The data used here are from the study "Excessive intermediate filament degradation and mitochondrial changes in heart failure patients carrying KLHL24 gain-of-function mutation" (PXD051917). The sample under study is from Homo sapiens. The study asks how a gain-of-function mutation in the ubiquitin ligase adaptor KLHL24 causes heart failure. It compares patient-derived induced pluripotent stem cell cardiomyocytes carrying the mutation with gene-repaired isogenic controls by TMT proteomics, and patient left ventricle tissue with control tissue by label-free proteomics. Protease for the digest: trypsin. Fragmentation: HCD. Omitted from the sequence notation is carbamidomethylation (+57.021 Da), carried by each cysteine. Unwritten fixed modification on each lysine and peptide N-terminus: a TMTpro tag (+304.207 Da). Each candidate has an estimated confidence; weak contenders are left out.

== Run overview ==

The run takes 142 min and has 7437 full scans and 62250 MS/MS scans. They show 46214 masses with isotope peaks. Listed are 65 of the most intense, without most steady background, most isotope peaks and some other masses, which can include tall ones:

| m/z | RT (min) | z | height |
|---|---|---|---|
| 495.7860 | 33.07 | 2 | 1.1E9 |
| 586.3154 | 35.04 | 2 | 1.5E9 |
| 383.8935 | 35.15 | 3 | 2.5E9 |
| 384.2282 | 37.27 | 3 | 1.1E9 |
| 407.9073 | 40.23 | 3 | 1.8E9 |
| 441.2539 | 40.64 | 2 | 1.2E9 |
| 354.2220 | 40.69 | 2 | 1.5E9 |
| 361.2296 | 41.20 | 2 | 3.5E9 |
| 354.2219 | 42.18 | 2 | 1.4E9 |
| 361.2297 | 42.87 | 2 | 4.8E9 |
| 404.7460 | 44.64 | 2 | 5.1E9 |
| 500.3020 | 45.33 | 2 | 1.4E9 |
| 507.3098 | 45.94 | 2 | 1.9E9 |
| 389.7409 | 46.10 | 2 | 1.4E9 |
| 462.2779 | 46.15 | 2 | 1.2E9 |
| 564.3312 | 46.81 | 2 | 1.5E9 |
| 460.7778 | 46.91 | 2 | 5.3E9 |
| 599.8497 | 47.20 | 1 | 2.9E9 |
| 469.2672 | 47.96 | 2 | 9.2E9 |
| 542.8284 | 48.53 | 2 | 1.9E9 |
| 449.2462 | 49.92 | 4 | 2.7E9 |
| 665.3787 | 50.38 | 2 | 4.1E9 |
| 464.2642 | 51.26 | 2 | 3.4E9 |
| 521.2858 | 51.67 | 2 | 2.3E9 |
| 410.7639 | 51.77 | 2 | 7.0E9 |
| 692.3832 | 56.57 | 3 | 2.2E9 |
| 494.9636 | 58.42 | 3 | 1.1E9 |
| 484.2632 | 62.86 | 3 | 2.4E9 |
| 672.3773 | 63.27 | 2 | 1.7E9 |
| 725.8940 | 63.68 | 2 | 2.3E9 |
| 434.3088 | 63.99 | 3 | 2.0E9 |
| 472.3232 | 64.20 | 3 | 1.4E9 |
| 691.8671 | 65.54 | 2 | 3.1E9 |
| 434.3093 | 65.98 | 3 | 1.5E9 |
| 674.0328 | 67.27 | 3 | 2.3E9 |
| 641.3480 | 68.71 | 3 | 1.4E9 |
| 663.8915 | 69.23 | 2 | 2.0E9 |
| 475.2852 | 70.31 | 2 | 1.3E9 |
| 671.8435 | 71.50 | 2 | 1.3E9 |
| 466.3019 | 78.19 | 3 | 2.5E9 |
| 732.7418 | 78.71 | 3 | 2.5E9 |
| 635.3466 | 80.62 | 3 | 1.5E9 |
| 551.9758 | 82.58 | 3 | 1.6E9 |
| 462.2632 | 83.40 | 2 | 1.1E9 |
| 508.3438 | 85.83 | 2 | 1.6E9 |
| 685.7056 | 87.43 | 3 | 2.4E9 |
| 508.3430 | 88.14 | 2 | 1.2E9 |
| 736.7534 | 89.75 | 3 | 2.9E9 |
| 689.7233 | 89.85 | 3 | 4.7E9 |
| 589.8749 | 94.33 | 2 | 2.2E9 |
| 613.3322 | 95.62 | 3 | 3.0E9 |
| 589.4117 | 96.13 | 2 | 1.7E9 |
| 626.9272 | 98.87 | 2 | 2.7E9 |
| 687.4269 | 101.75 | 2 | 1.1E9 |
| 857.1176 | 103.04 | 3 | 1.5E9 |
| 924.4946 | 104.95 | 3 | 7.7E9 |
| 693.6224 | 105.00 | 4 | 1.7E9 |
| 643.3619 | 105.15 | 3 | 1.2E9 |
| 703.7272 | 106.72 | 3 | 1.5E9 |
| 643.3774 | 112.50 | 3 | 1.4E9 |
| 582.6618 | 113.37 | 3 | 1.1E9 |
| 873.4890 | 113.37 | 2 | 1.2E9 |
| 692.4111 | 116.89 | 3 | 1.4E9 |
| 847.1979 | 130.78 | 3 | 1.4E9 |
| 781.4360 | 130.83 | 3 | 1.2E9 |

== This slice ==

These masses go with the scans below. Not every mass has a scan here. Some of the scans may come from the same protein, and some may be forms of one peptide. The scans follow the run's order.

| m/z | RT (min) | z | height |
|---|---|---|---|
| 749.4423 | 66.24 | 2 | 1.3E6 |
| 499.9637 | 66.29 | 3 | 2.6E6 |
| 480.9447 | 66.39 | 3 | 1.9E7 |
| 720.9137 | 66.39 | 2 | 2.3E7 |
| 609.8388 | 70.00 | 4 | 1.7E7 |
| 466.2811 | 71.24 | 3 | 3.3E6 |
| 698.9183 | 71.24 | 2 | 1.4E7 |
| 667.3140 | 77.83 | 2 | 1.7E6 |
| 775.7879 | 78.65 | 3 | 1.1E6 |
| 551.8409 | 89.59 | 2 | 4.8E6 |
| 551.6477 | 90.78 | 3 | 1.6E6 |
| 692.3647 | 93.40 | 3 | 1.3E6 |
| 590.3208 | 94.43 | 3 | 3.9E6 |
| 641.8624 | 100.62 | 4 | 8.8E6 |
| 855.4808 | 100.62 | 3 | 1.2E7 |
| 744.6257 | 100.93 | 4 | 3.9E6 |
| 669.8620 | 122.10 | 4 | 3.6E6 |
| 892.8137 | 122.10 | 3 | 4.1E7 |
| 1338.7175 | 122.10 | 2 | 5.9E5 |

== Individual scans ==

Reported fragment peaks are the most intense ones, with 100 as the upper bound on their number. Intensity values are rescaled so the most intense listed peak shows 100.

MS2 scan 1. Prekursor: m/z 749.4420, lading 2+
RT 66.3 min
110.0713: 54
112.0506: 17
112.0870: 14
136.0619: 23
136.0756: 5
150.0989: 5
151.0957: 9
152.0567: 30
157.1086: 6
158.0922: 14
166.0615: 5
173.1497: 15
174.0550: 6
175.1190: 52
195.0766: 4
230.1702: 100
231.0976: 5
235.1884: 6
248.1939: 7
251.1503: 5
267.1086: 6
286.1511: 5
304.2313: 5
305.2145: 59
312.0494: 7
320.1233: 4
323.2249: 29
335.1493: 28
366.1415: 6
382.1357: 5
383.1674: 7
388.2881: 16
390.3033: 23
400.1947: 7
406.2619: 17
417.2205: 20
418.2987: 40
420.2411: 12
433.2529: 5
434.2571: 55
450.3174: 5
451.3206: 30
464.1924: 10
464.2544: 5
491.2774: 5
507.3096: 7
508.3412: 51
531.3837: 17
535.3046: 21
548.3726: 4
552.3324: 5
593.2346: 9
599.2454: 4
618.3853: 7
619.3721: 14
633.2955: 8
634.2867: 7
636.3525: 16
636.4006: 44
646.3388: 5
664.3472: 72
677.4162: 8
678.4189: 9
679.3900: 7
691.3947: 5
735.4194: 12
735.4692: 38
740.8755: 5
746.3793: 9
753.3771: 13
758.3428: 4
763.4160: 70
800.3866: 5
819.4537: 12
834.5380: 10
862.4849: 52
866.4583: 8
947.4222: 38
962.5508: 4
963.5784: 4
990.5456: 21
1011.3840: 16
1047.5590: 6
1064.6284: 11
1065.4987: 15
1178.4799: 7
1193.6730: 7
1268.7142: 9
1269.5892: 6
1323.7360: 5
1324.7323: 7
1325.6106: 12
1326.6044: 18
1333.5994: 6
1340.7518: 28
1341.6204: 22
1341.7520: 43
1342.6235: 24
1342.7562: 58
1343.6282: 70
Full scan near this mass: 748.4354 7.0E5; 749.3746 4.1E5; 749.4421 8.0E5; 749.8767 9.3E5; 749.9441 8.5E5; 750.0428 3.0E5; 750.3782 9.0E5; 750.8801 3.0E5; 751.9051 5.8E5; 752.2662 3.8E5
Sequence: ETEVVQGK (0.99)
Source protein: Trophoblast glycoprotein (TPBG, Q13641)
Identified fragments:
ion	m/z
cleaved tag	305.2145
a1	406.2619
b1	434.2571
y1	451.3206
a2	507.3096
y2	508.3412
b2	535.3046
y3-H2O	618.3853
y3-NH3	619.3721
a3	636.3525
y3	636.4006
b3-H2O	646.3388
b3	664.3472
a4	735.4194
y4	735.4692
b4	763.4160
y5	834.5380
b5	862.4849
a6	962.5508
y6	963.5784
b6	990.5456
b7	1047.5590
y7	1064.6284

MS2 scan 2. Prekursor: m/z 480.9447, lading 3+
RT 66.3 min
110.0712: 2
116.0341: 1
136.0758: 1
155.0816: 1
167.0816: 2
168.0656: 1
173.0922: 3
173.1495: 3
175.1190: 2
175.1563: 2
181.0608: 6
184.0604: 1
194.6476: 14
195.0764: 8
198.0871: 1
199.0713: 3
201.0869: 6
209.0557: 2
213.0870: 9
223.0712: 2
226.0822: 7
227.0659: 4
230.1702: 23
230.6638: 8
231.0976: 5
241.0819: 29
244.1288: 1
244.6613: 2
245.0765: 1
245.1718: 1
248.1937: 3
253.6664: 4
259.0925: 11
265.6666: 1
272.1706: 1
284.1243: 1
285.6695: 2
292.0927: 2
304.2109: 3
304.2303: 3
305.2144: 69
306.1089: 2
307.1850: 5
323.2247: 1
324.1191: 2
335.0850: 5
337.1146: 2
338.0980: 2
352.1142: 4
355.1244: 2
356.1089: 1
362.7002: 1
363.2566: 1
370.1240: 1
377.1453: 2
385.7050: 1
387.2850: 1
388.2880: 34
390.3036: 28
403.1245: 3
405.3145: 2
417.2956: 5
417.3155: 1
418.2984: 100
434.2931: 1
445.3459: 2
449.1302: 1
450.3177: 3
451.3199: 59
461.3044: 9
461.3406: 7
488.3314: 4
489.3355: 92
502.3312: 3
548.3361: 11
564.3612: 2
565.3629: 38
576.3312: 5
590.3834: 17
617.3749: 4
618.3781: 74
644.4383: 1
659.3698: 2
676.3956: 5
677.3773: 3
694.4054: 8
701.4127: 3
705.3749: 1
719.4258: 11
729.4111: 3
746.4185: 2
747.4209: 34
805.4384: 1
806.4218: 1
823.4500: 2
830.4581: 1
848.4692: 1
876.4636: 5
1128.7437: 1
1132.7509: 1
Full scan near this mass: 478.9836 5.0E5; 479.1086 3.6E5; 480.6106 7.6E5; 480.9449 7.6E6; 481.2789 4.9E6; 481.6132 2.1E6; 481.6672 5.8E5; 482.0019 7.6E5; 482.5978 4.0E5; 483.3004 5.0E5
Sequence: LAEEENK (0.99)
Source protein: Peptidyl-prolyl cis-trans isomerase FKBP4 (FKBP4, Q02790)
Identified fragments:
ion	m/z
internal-AE-CO	173.0922
internal-AE	201.0869
internal-EE-CO	231.0976
internal-EE-H2O	241.0819
internal-EE	259.0925
cleaved tag	305.2144
a1	390.3036
b1	418.2984
y1-NH3	434.2931
y1	451.3199
a2	461.3406
b2	489.3355
y2-NH3	548.3361
y2	565.3629
a3	590.3834
b3	618.3781
y3-H2O	676.3956
y3-NH3	677.3773
y3	694.4054
a4	719.4258
b4-H2O	729.4111
b4	747.4209
y4-H2O	805.4384
y4-NH3	806.4218
y4	823.4500
a5	848.4692
b5	876.4636

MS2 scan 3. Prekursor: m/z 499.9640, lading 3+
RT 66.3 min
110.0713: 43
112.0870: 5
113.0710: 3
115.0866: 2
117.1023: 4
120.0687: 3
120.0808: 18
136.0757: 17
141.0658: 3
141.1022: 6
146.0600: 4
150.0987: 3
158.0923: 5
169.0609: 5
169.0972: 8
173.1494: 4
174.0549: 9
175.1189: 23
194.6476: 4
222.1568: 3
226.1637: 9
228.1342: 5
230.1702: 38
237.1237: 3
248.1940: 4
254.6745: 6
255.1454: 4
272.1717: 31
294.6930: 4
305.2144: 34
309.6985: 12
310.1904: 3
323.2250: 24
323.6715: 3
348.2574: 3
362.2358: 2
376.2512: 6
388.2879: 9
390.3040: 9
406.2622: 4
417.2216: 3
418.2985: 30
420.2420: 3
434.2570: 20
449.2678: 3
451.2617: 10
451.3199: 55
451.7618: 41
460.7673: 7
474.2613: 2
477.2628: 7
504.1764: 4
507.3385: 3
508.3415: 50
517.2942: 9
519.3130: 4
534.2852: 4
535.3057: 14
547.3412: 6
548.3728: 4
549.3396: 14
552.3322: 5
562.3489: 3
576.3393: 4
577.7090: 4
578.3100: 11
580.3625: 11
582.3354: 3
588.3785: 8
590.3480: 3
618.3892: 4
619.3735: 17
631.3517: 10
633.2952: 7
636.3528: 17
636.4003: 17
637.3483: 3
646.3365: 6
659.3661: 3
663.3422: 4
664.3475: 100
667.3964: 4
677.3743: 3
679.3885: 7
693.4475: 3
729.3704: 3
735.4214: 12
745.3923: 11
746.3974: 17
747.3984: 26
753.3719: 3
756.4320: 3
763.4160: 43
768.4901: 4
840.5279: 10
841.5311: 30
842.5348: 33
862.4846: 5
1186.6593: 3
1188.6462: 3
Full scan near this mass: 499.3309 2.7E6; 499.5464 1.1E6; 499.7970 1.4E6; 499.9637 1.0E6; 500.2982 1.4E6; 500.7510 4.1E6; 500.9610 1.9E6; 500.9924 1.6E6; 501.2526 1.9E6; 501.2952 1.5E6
Same neutral mass as scan 1, in a different charge state and at about the same time. Recurring here: that scan's b1, b2, b3, b4, b5, y1, y2 and y3.
Sequence: ETEVVQGK (0.99)
Source protein: Trophoblast glycoprotein (TPBG, Q13641)
Identified fragments:
ion	m/z
y1(2+)	226.1637
y2(2+)	254.6745
cleaved tag	305.2144
y3-NH3(2+)	310.1904
a1	406.2622
b1	434.2570
y1	451.3199
y2	508.3415
b2-H2O	517.2942
b2	535.3057
y3-H2O	618.3892
y3-NH3	619.3735
a3	636.3528
y3	636.4003
b3-H2O	646.3365
b3	664.3475
a4	735.4214
b4	763.4160
b5	862.4846

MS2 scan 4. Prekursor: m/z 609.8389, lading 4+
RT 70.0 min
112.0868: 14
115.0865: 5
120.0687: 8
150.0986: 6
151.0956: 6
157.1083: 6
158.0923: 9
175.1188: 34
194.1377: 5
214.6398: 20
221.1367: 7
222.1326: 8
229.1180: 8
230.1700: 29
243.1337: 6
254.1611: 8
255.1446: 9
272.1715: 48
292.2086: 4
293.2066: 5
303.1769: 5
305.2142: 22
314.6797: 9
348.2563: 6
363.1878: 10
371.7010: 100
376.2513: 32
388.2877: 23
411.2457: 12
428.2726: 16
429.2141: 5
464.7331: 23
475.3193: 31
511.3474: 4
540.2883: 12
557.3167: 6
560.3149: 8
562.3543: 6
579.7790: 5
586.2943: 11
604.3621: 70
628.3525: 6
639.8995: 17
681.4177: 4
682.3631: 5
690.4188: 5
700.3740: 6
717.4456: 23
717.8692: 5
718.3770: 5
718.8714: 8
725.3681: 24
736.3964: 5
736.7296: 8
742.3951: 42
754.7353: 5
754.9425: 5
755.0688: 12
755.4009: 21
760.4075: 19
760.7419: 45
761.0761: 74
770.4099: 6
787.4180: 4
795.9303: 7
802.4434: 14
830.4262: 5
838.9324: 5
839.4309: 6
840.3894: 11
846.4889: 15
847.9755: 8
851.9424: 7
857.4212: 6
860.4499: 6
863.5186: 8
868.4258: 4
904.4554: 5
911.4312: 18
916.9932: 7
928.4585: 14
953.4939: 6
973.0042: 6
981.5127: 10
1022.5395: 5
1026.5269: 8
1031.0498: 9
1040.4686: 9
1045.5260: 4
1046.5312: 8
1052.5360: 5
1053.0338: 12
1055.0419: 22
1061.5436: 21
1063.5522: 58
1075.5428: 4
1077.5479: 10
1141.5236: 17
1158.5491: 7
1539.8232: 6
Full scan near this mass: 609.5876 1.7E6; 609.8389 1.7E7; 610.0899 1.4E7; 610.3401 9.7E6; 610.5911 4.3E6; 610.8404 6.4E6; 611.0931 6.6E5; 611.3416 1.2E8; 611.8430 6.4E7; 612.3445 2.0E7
Sequence: AVELEKTEADNAERPR (0.99)
Source protein: Homeobox protein Nkx-2.5 (NKX2-5, P52952)
Identified fragments:
ion	m/z
Imm-R-NH3	112.0868
y1-H2O	157.1083
y1-NH3	158.0923
y1	175.1188
y3(2+)	214.6398
internal-VE	229.1180
internal-EL	243.1337
y2-H2O	254.1611
y2-NH3	255.1446
y2	272.1715
cleaved tag	305.2142
y5(2+)	314.6797
a1	348.2563
y6-NH3(2+)	363.1878
y6(2+)	371.7010
b1	376.2513
y3-NH3	411.2457
y3	428.2726
y7(2+)	429.2141
y8(2+)	464.7331
b2	475.3193
y4-NH3	540.2883
y4	557.3167
internal-EK	562.3543
y10(2+)	579.7790
b3	604.3621
y5	628.3525
b6(2+)	639.8995
b7-H2O(2+)	681.4177
b7(2+)	690.4188
b4	717.4456
y6-NH3	725.3681
y6	742.3951
b8(2+)	754.9425
y11-NH3(2+)	787.4180
y11(2+)	795.9303
y7-NH3	840.3894
b5	846.4889
b10(2+)	847.9755
y12-NH3(2+)	851.9424
y7	857.4212
y12(2+)	860.4499
y8-NH3	911.4312
y13(2+)	916.9932
y8	928.4585
y14-NH3(2+)	973.0042
y14(2+)	981.5127
y15-NH3(2+)	1022.5395
y15(2+)	1031.0498
y9-NH3	1040.4686
y10-NH3	1141.5236
y10	1158.5491

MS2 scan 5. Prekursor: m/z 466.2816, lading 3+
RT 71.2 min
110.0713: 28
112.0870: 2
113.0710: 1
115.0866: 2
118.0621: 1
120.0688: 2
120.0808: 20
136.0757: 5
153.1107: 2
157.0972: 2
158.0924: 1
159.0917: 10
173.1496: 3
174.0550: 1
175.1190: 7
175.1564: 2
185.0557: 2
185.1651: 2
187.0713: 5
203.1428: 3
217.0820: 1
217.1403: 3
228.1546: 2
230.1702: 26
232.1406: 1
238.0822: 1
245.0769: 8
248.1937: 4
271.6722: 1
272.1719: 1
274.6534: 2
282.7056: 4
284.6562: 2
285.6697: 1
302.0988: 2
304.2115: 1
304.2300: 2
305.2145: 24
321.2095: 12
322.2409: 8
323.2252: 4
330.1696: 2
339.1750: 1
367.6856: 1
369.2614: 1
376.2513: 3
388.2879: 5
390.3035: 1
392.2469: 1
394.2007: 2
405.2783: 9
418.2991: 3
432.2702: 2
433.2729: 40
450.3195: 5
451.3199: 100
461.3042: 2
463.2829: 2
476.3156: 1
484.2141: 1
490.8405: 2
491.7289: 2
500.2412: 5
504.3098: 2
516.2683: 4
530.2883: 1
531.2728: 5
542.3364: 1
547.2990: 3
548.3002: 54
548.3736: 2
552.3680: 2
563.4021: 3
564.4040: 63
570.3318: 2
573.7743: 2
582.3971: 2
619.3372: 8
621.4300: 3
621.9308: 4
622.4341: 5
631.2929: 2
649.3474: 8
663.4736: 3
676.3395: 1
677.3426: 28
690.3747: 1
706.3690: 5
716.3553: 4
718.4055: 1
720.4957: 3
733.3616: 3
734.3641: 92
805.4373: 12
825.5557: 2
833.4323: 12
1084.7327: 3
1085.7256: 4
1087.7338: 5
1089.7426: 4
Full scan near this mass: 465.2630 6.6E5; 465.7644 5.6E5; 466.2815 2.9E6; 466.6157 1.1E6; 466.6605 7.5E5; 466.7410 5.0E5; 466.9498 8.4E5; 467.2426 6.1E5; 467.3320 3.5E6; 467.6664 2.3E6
Sequence: QDEGVLK (0.99)
Source protein: Peptidyl-prolyl cis-trans isomerase FKBP4 (FKBP4, Q02790)
Identified fragments:
ion	m/z
internal-GV	157.0972
internal-EG	187.0713
internal-DE-CO	217.0820
internal-DE	245.0769
y2(2+)	282.7056
internal-DEG	302.0988
cleaved tag	305.2145
a1	405.2783
b1	433.2729
y1	451.3199
b2-H2O	530.2883
b2-NH3	531.2728
b2	548.3002
y2	564.4040
a3	649.3474
y3	663.4736
b3	677.3426
a4	706.3690
b4-H2O	716.3553
y4	720.4957
b4	734.3641
a5	805.4373
b5	833.4323

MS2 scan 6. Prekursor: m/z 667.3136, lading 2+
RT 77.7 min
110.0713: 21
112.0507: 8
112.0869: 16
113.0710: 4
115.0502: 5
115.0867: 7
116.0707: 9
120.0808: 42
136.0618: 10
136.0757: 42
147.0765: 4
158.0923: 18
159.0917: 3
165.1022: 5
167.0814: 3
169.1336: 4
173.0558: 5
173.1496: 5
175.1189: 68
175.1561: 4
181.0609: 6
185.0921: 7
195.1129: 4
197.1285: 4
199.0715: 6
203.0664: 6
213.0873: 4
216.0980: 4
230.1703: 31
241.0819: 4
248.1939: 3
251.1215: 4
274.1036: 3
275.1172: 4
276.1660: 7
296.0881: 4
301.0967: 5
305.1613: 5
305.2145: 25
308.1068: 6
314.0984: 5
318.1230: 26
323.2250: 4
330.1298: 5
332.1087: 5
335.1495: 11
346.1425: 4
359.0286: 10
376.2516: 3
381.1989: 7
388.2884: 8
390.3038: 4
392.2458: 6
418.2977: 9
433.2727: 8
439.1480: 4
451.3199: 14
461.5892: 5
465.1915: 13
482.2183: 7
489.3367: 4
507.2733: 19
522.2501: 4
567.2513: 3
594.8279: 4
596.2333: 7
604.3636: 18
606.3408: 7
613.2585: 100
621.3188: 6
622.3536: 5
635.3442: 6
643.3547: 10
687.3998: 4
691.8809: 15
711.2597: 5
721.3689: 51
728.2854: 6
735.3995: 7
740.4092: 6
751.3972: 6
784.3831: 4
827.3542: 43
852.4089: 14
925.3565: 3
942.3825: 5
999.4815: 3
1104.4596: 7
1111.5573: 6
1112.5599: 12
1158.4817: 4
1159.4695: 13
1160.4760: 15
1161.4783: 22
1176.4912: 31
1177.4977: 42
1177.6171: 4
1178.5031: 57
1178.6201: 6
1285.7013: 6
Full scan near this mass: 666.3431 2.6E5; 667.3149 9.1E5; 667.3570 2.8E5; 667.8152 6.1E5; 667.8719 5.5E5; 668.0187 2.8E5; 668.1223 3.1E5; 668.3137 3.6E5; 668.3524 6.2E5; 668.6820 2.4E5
Sequence: SDVDMFCR (0.99)
Source protein: Serine/threonine-protein kinase TNNI3K (TNNI3K, Q59H18)
Identified fragments:
ion	m/z
Imm-R-NH3	112.0869
Imm-F	120.0808
y1-NH3	158.0923
y1	175.1189
cleaved tag	305.2145
y2-NH3	318.1230
internal-DVD	330.1298
y2	335.1495
internal-VDM	346.1425
b1	392.2458
internal-MFC	439.1480
y3-NH3	465.1915
y3	482.2183
b2	507.2733
y4-NH3	596.2333
b3	606.3408
y4	613.2585
y5-NH3	711.2597
b4	721.3689
y5	728.2854
y6	827.3542
b5	852.4089
y7-NH3	925.3565
y7	942.3825
b6	999.4815

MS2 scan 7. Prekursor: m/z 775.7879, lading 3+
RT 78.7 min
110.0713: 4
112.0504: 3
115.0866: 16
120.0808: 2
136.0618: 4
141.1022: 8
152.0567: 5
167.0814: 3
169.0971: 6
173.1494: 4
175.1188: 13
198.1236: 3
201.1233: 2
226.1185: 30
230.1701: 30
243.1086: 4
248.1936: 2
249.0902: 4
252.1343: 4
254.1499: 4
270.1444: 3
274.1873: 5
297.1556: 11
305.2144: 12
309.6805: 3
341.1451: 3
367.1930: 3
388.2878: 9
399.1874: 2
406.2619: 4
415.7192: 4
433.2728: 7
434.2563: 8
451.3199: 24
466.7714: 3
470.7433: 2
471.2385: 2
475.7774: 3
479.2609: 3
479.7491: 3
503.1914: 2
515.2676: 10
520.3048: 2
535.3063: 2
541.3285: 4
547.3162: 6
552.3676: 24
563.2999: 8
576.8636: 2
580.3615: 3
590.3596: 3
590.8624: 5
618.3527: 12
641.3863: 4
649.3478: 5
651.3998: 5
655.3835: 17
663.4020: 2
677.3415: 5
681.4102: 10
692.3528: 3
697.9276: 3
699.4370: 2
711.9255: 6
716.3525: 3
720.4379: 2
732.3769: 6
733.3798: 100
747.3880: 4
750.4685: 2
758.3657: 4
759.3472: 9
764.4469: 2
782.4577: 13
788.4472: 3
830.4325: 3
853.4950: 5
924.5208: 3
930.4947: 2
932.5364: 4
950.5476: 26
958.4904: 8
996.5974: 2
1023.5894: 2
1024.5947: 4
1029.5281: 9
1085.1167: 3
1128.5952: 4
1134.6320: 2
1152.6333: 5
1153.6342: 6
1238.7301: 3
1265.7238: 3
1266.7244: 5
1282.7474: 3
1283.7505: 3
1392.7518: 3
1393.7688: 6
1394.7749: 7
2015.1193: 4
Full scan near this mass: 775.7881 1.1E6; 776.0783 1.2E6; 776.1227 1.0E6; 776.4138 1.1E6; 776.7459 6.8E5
Sequence: EEPSPVKAEVAEK (0.90)
Source protein: Microtubule-associated protein 1B (MAP1B, P46821)
Identified fragments:
ion	m/z
cleaved tag	305.2144
a1	406.2619
b1	434.2563
y1	451.3199
y6-H2O(2+)	466.7714
y6(2+)	475.7774
a2	535.3063
b2	563.2999
y2	580.3615
y3	651.3998
b4	747.3880
y4	750.4685
b9(2+)	788.4472
y6-H2O	932.5364
y6	950.5476

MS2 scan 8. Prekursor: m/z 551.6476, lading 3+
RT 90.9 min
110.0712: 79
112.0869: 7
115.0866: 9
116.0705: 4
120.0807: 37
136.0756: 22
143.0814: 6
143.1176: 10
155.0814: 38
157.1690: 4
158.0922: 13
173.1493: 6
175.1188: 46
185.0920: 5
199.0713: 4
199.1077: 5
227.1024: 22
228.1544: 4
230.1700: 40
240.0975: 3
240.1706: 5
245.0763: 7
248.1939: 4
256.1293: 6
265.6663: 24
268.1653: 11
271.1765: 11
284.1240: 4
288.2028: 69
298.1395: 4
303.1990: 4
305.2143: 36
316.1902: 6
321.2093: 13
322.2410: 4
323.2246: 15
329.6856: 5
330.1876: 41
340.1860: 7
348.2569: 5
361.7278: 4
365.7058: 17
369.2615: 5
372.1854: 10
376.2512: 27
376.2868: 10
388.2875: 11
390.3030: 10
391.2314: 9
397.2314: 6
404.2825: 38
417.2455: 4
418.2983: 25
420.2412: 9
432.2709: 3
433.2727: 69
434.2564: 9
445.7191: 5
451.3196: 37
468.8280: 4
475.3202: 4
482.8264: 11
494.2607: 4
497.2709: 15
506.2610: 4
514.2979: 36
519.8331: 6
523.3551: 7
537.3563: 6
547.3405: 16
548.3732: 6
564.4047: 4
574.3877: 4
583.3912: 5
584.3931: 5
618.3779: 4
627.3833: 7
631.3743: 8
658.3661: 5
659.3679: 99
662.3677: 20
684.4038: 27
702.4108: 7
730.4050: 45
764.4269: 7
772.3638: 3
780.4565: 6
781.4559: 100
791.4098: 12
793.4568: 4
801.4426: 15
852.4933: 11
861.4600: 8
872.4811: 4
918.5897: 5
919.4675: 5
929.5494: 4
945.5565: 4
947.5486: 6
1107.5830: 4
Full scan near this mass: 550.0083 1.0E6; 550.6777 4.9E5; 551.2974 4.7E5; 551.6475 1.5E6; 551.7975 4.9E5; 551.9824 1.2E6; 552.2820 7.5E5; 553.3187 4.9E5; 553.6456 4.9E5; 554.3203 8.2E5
Sequence: AGPEAAAPGLPELR (0.99)
Source protein: Homeobox protein Nkx-2.5 (NKX2-5, P52952)
Identified fragments:
ion	m/z
Imm-R-NH3	112.0869
internal-AA-CO	115.0866
internal-AA	143.0814
internal-GP	155.0814
y1-NH3	158.0922
y1	175.1188
internal-PE-CO	199.1077
internal-PE	227.1024
internal-PGL	268.1653
y2-NH3	271.1765
internal-GPE	284.1240
y2	288.2028
internal-PEA	298.1395
cleaved tag	305.2143
internal-LPE	340.1860
a1	348.2569
b1	376.2512
y7(2+)	391.2314
y3	417.2455
b2	433.2727
internal-PGLPE	494.2607
y4-NH3	497.2709
y4	514.2979
y5	627.3833
a4	631.3743
b4	659.3679
y6	684.4038
a5	702.4108
b5	730.4050
y7-NH3	764.4269
y7	781.4559
b6	801.4426
y8	852.4933
b7	872.4811

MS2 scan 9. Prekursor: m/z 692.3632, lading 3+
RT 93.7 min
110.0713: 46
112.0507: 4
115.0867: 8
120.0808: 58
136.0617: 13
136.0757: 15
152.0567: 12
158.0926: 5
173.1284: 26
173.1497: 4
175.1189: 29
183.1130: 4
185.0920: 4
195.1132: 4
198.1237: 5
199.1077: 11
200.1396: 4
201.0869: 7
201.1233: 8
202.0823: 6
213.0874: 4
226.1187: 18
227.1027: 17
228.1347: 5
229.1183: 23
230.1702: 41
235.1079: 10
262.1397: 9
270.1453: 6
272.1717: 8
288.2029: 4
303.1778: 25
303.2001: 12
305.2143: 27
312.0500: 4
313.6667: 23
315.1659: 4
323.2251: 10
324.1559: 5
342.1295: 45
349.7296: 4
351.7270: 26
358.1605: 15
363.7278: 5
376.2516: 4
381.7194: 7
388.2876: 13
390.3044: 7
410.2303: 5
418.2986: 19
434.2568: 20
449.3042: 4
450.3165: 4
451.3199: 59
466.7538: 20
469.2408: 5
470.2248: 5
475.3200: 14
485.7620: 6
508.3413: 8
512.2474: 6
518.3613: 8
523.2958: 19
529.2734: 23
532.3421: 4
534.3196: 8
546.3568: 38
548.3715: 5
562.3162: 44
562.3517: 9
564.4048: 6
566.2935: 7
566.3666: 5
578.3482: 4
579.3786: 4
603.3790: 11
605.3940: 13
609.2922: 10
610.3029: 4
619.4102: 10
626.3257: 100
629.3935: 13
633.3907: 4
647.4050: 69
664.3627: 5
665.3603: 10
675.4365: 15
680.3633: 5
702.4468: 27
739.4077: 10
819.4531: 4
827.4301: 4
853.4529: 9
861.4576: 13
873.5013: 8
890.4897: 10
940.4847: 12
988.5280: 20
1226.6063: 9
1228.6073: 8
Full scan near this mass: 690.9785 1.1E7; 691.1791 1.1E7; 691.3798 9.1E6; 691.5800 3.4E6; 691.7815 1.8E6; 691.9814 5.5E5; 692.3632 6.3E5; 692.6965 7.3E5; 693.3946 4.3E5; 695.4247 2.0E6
Sequence: LGATPEDFSNLPPEQR (0.99)
Source protein: Formin-binding protein 1 (FNBP1, Q96RU3)
Identified fragments:
ion	m/z
Imm-F	120.0808
y1-NH3	158.0926
y1	175.1189
internal-ATP	270.1453
y2	303.1778
cleaved tag	305.2143
y5(2+)	313.6667
internal-SNL	315.1659
internal-PPE	324.1559
internal-PED	342.1295
a1	390.3044
b1	418.2986
b2	475.3200
y4-NH3	512.2474
a3	518.3613
y4	529.2734
b3	546.3568
a4	619.4102
y5	626.3257
b4-H2O	629.3935
b4	647.4050
y6	739.4077
y7	853.4529
b6	873.5013
y8	940.4847
b7	988.5280

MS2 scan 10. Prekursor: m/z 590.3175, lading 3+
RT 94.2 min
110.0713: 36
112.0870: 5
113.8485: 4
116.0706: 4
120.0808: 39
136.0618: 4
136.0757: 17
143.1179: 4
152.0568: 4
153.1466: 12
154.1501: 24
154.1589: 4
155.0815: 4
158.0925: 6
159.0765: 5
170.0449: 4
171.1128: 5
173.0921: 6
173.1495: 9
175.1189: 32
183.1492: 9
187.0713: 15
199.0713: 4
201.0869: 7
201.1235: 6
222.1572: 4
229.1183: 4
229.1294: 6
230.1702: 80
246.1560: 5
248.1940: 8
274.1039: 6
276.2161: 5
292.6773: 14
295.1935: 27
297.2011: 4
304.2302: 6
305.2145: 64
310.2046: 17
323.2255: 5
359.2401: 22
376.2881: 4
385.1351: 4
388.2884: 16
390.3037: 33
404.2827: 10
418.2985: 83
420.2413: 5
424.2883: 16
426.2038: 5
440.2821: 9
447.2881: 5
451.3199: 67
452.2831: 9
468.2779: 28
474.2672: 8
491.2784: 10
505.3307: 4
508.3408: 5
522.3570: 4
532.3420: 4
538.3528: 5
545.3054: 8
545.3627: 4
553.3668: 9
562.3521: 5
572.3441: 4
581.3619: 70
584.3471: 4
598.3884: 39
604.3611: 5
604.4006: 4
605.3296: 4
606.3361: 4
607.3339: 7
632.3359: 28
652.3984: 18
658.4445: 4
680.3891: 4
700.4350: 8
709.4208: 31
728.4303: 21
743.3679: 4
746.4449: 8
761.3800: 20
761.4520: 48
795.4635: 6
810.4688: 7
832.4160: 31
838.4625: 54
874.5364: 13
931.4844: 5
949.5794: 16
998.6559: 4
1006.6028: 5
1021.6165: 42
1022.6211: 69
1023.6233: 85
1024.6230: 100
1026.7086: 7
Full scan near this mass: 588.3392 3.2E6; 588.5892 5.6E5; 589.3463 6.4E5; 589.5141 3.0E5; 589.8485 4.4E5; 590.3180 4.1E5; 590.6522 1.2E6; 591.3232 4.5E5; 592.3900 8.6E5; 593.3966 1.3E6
Sequence: YLAGEVAESADIAR (0.99)
Source protein: SAC3 domain-containing protein 1 (SAC3D1, A6NKF1)
Identified fragments:
ion	m/z
Imm-R-NH3	112.0870
Imm-Y	136.0757
y1-NH3	158.0925
y1	175.1189
y2-NH3	229.1294
y2	246.1560
internal-SAD	274.1039
cleaved tag	305.2145
y3	359.2401
a1	440.2821
b1	468.2779
y4	474.2672
y5	545.3054
a2	553.3668
b2	581.3619
y6	632.3359
b3	652.3984
b4	709.4208
y7-H2O	743.3679
y7	761.3800
a5	810.4688
y8	832.4160
b5	838.4625
y9	931.4844

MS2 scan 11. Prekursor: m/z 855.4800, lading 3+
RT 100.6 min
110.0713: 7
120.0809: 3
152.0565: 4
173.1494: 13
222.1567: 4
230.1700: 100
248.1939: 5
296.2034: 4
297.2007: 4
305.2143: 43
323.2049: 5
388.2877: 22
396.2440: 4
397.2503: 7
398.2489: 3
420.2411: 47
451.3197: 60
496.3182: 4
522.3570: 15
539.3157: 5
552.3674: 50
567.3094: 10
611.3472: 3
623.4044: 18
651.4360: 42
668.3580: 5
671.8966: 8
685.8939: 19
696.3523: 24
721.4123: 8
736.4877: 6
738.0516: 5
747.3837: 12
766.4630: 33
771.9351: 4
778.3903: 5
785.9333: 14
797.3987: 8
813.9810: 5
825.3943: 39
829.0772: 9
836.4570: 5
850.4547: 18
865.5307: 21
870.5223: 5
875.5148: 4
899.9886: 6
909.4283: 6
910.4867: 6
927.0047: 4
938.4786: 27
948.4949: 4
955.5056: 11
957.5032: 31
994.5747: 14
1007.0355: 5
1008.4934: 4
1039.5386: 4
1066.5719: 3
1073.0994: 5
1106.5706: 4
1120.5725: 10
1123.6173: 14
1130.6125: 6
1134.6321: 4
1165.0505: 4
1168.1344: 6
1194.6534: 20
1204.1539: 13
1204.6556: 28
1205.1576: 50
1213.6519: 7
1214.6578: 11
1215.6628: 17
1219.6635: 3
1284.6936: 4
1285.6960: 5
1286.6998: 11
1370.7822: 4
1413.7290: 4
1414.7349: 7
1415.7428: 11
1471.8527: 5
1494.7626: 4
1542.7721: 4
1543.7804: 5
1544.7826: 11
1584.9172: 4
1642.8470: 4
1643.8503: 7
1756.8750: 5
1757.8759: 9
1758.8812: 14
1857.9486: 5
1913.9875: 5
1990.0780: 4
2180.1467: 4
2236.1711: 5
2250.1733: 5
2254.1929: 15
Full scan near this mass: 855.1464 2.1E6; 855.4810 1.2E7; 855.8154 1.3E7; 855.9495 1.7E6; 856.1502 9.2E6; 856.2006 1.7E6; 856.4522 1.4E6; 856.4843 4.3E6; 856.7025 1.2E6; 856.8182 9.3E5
Sequence: DFEELKAEEVDVTK (0.99)
Source protein: Microtubule-associated protein 1B (MAP1B, P46821)
Identified fragments:
ion	m/z
Imm-F	120.0809
cleaved tag	305.2143
b1	420.2411
y1	451.3197
a2	539.3157
y2	552.3674
b2	567.3094
y3	651.4360
a3	668.3580
b6(2+)	685.8939
b3	696.3523
b7(2+)	721.4123
y4	766.4630
b8(2+)	785.9333
a4	797.3987
y9(2+)	813.9810
b4	825.3943
b9(2+)	850.4547
y5	865.5307
y10(2+)	870.5223
b10(2+)	899.9886
a5	910.4867
b5	938.4786
b11-H2O(2+)	948.4949
b11(2+)	957.5032
y6	994.5747
b12(2+)	1007.0355
y13(2+)	1073.0994
y7	1123.6173
y8	1194.6534
b6	1370.7822
b11	1913.9875

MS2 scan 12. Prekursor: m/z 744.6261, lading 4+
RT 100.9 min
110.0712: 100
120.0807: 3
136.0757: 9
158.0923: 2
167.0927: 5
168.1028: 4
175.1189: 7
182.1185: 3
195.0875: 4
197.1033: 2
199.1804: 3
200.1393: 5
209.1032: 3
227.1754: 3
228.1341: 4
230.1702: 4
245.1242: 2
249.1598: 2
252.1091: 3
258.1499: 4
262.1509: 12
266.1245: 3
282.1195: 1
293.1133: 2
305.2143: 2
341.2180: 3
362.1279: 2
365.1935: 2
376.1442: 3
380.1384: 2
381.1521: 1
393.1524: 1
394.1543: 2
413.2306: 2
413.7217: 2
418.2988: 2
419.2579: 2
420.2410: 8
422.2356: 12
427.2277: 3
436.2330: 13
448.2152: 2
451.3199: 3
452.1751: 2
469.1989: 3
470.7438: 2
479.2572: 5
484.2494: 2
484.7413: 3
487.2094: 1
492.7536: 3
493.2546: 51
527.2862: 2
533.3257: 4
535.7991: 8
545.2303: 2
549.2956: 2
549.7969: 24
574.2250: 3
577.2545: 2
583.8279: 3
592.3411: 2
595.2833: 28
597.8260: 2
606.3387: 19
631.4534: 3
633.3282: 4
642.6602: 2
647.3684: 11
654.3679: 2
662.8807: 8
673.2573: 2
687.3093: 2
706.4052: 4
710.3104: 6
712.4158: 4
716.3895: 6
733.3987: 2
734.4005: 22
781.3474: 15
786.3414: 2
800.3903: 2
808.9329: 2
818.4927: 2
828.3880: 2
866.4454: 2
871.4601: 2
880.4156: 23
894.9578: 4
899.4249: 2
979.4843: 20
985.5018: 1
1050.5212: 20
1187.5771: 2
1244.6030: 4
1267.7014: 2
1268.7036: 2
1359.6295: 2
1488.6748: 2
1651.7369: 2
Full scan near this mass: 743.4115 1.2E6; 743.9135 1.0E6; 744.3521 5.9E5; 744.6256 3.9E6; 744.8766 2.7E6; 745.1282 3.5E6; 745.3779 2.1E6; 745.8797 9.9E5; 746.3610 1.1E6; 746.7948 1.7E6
Sequence: DLNSHNILLYEDGHAVVADFGESR (0.99)
Source protein: Serine/threonine-protein kinase TNNI3K (TNNI3K, Q59H18)
Identified fragments:
ion	m/z
Imm-H	110.0712
Imm-F	120.0807
Imm-Y	136.0757
y1-NH3	158.0923
internal-GH-CO	167.0927
y1	175.1189
internal-GH	195.0875
internal-IL-CO	199.1804
internal-LN-CO	200.1393
internal-HA	209.1032
internal-IL	227.1754
internal-LN	228.1341
y2-NH3	245.1242
internal-HN	252.1091
y2	262.1509
internal-GHA	266.1245
internal-YE	293.1133
cleaved tag	305.2143
internal-NIL	341.2180
internal-HNI	365.1935
internal-DGHA	381.1521
b1	420.2410
b5-H2O(2+)	427.2277
b5(2+)	436.2330
y4	448.2152
b6-H2O(2+)	484.2494
b6-NH3(2+)	484.7413
b6(2+)	493.2546
b2	533.3257
b7(2+)	549.7969
y5	595.2833
b8-NH3(2+)	597.8260
b8(2+)	606.3387
b14(3+)	642.6602
b3	647.3684
b9-NH3(2+)	654.3679
b9(2+)	662.8807
a4	706.4052
y6	710.3104
b4-H2O	716.3895
b4	734.4005
y7	781.3474
b11(2+)	808.9329
b12(2+)	866.4454
b5	871.4601
y8	880.4156
b13(2+)	894.9578
y9	979.4843
b6	985.5018
y10	1050.5212
y11	1187.5771
y12	1244.6030
y13	1359.6295
y14	1488.6748
y15	1651.7369

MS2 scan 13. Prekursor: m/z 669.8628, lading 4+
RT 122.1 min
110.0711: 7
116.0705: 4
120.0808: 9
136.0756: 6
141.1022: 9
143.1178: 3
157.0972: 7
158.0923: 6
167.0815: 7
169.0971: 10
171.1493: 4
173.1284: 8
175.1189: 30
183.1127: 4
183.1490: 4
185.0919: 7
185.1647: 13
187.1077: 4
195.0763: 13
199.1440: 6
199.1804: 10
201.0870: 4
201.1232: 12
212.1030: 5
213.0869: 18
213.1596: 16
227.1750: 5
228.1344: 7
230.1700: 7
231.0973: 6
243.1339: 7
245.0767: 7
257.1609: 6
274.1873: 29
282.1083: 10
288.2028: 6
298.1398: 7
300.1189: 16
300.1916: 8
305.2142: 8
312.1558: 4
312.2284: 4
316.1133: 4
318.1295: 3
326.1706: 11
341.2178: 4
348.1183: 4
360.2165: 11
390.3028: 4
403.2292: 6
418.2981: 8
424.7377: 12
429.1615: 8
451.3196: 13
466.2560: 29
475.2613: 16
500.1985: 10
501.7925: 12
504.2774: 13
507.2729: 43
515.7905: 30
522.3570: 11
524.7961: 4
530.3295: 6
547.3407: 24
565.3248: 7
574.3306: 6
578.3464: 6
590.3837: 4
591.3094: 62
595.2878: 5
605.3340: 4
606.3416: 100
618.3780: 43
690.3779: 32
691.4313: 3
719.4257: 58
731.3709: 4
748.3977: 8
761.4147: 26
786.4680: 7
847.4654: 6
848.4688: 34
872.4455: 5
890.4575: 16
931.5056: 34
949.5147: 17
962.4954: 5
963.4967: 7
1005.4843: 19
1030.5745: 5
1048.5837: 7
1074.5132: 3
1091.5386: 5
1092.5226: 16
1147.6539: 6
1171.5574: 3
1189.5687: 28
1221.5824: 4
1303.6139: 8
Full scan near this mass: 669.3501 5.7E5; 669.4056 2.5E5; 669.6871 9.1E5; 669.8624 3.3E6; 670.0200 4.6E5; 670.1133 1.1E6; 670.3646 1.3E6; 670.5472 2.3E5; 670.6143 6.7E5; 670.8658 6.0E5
Sequence: SDVLETVVLINPSDEAVSTEVR (0.99)
Source protein: Microtubule-associated protein 1B (MAP1B, P46821)
Identified fragments:
ion	m/z
internal-PS-CO	157.0972
y1-NH3	158.0923
internal-PS-H2O	167.0815
internal-VS-H2O	169.0971
internal-VV-CO	171.1493
internal-TV-CO	173.1284
y1	175.1189
internal-TV-H2O	183.1127
internal-PS	185.0919
internal-VL-CO	185.1647
internal-VS	187.1077
internal-VV	199.1440
internal-LI-CO	199.1804
internal-EA	201.0870
internal-TV	201.1232
internal-NP	212.1030
internal-ET-H2O	213.0869
internal-VL	213.1596
internal-LI	227.1750
internal-IN	228.1344
internal-ET	231.0973
internal-LE	243.1339
internal-DE	245.0767
y2-NH3	257.1609
y2	274.1873
internal-PSD-H2O	282.1083
internal-PSD	300.1189
internal-TVV	300.1916
cleaved tag	305.2142
internal-VVL	312.2284
internal-DEA	316.1133
internal-STE	318.1295
internal-LIN	341.2178
y3	403.2292
internal-PSDE	429.1615
internal-PSDEA	500.1985
y4	504.2774
b2	507.2729
a3	578.3464
y5	591.3094
y11(2+)	595.2878
b3	606.3416
y6	690.3779
a4	691.4313
b4	719.4257
y7	761.4147
b5	848.4688
y8-H2O	872.4455
y8	890.4575
b6-H2O	931.5056
b6	949.5147
y9	1005.4843
b7-H2O	1030.5745
b7	1048.5837
y10-H2O	1074.5132
y10	1092.5226
b8	1147.6539
y11-H2O	1171.5574
y11	1189.5687
y12	1303.6139

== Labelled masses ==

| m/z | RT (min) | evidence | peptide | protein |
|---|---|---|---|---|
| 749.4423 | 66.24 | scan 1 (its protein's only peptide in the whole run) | ETEVVQGK | TPBG (rests on one peptide) |
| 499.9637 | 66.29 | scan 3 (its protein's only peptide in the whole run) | ETEVVQGK | TPBG (rests on one peptide) |
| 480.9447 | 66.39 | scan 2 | LAEEENK | FKBP4 |
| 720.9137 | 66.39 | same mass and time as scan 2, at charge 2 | LAEEENK | FKBP4 |
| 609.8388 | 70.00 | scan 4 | AVELEKTEADNAERPR | NKX2-5 |
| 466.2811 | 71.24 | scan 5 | QDEGVLK | FKBP4 |
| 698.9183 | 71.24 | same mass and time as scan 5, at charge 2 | QDEGVLK | FKBP4 |
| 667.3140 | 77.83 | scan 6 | SDVDMFCR | TNNI3K |
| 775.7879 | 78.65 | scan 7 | EEPSPVKAEVAEK | MAP1B |
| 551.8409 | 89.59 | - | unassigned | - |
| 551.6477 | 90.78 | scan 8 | AGPEAAAPGLPELR | NKX2-5 |
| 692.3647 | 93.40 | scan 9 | LGATPEDFSNLPPEQR | FNBP1 |
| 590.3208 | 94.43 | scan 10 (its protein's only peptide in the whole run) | YLAGEVAESADIAR | SAC3D1 (rests on one peptide) |
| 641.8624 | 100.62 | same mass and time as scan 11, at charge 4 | DFEELKAEEVDVTK | MAP1B |
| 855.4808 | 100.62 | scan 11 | DFEELKAEEVDVTK | MAP1B |
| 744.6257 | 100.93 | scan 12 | DLNSHNILLYEDGHAVVADFGESR | TNNI3K |
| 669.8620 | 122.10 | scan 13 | SDVLETVVLINPSDEAVSTEVR | MAP1B |
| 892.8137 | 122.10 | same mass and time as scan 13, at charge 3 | SDVLETVVLINPSDEAVSTEVR | MAP1B |
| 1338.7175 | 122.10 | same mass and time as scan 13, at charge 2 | SDVLETVVLINPSDEAVSTEVR | MAP1B |

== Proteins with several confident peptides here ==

- Scans 2 and 5: 2 peptides of Peptidyl-prolyl cis-trans isomerase FKBP4 (FKBP4, Q02790). These scans cover residues 29-35 and 418-424 of its 459 residues.
- Scans 4 and 8: 2 peptides of Homeobox protein Nkx-2.5 (NKX2-5, P52952). These scans cover residues 57-70 and 119-134 of its 324 residues.
- Scans 6 and 12: 2 peptides of Serine/threonine-protein kinase TNNI3K (TNNI3K, Q59H18). These scans cover residues 501-508 and 588-611 of its 835 residues.
- Scans 7, 11 and 13: 3 peptides of Microtubule-associated protein 1B (MAP1B, P46821). These scans cover residues 104-125, 611-623 and 839-852 of its 2468 residues.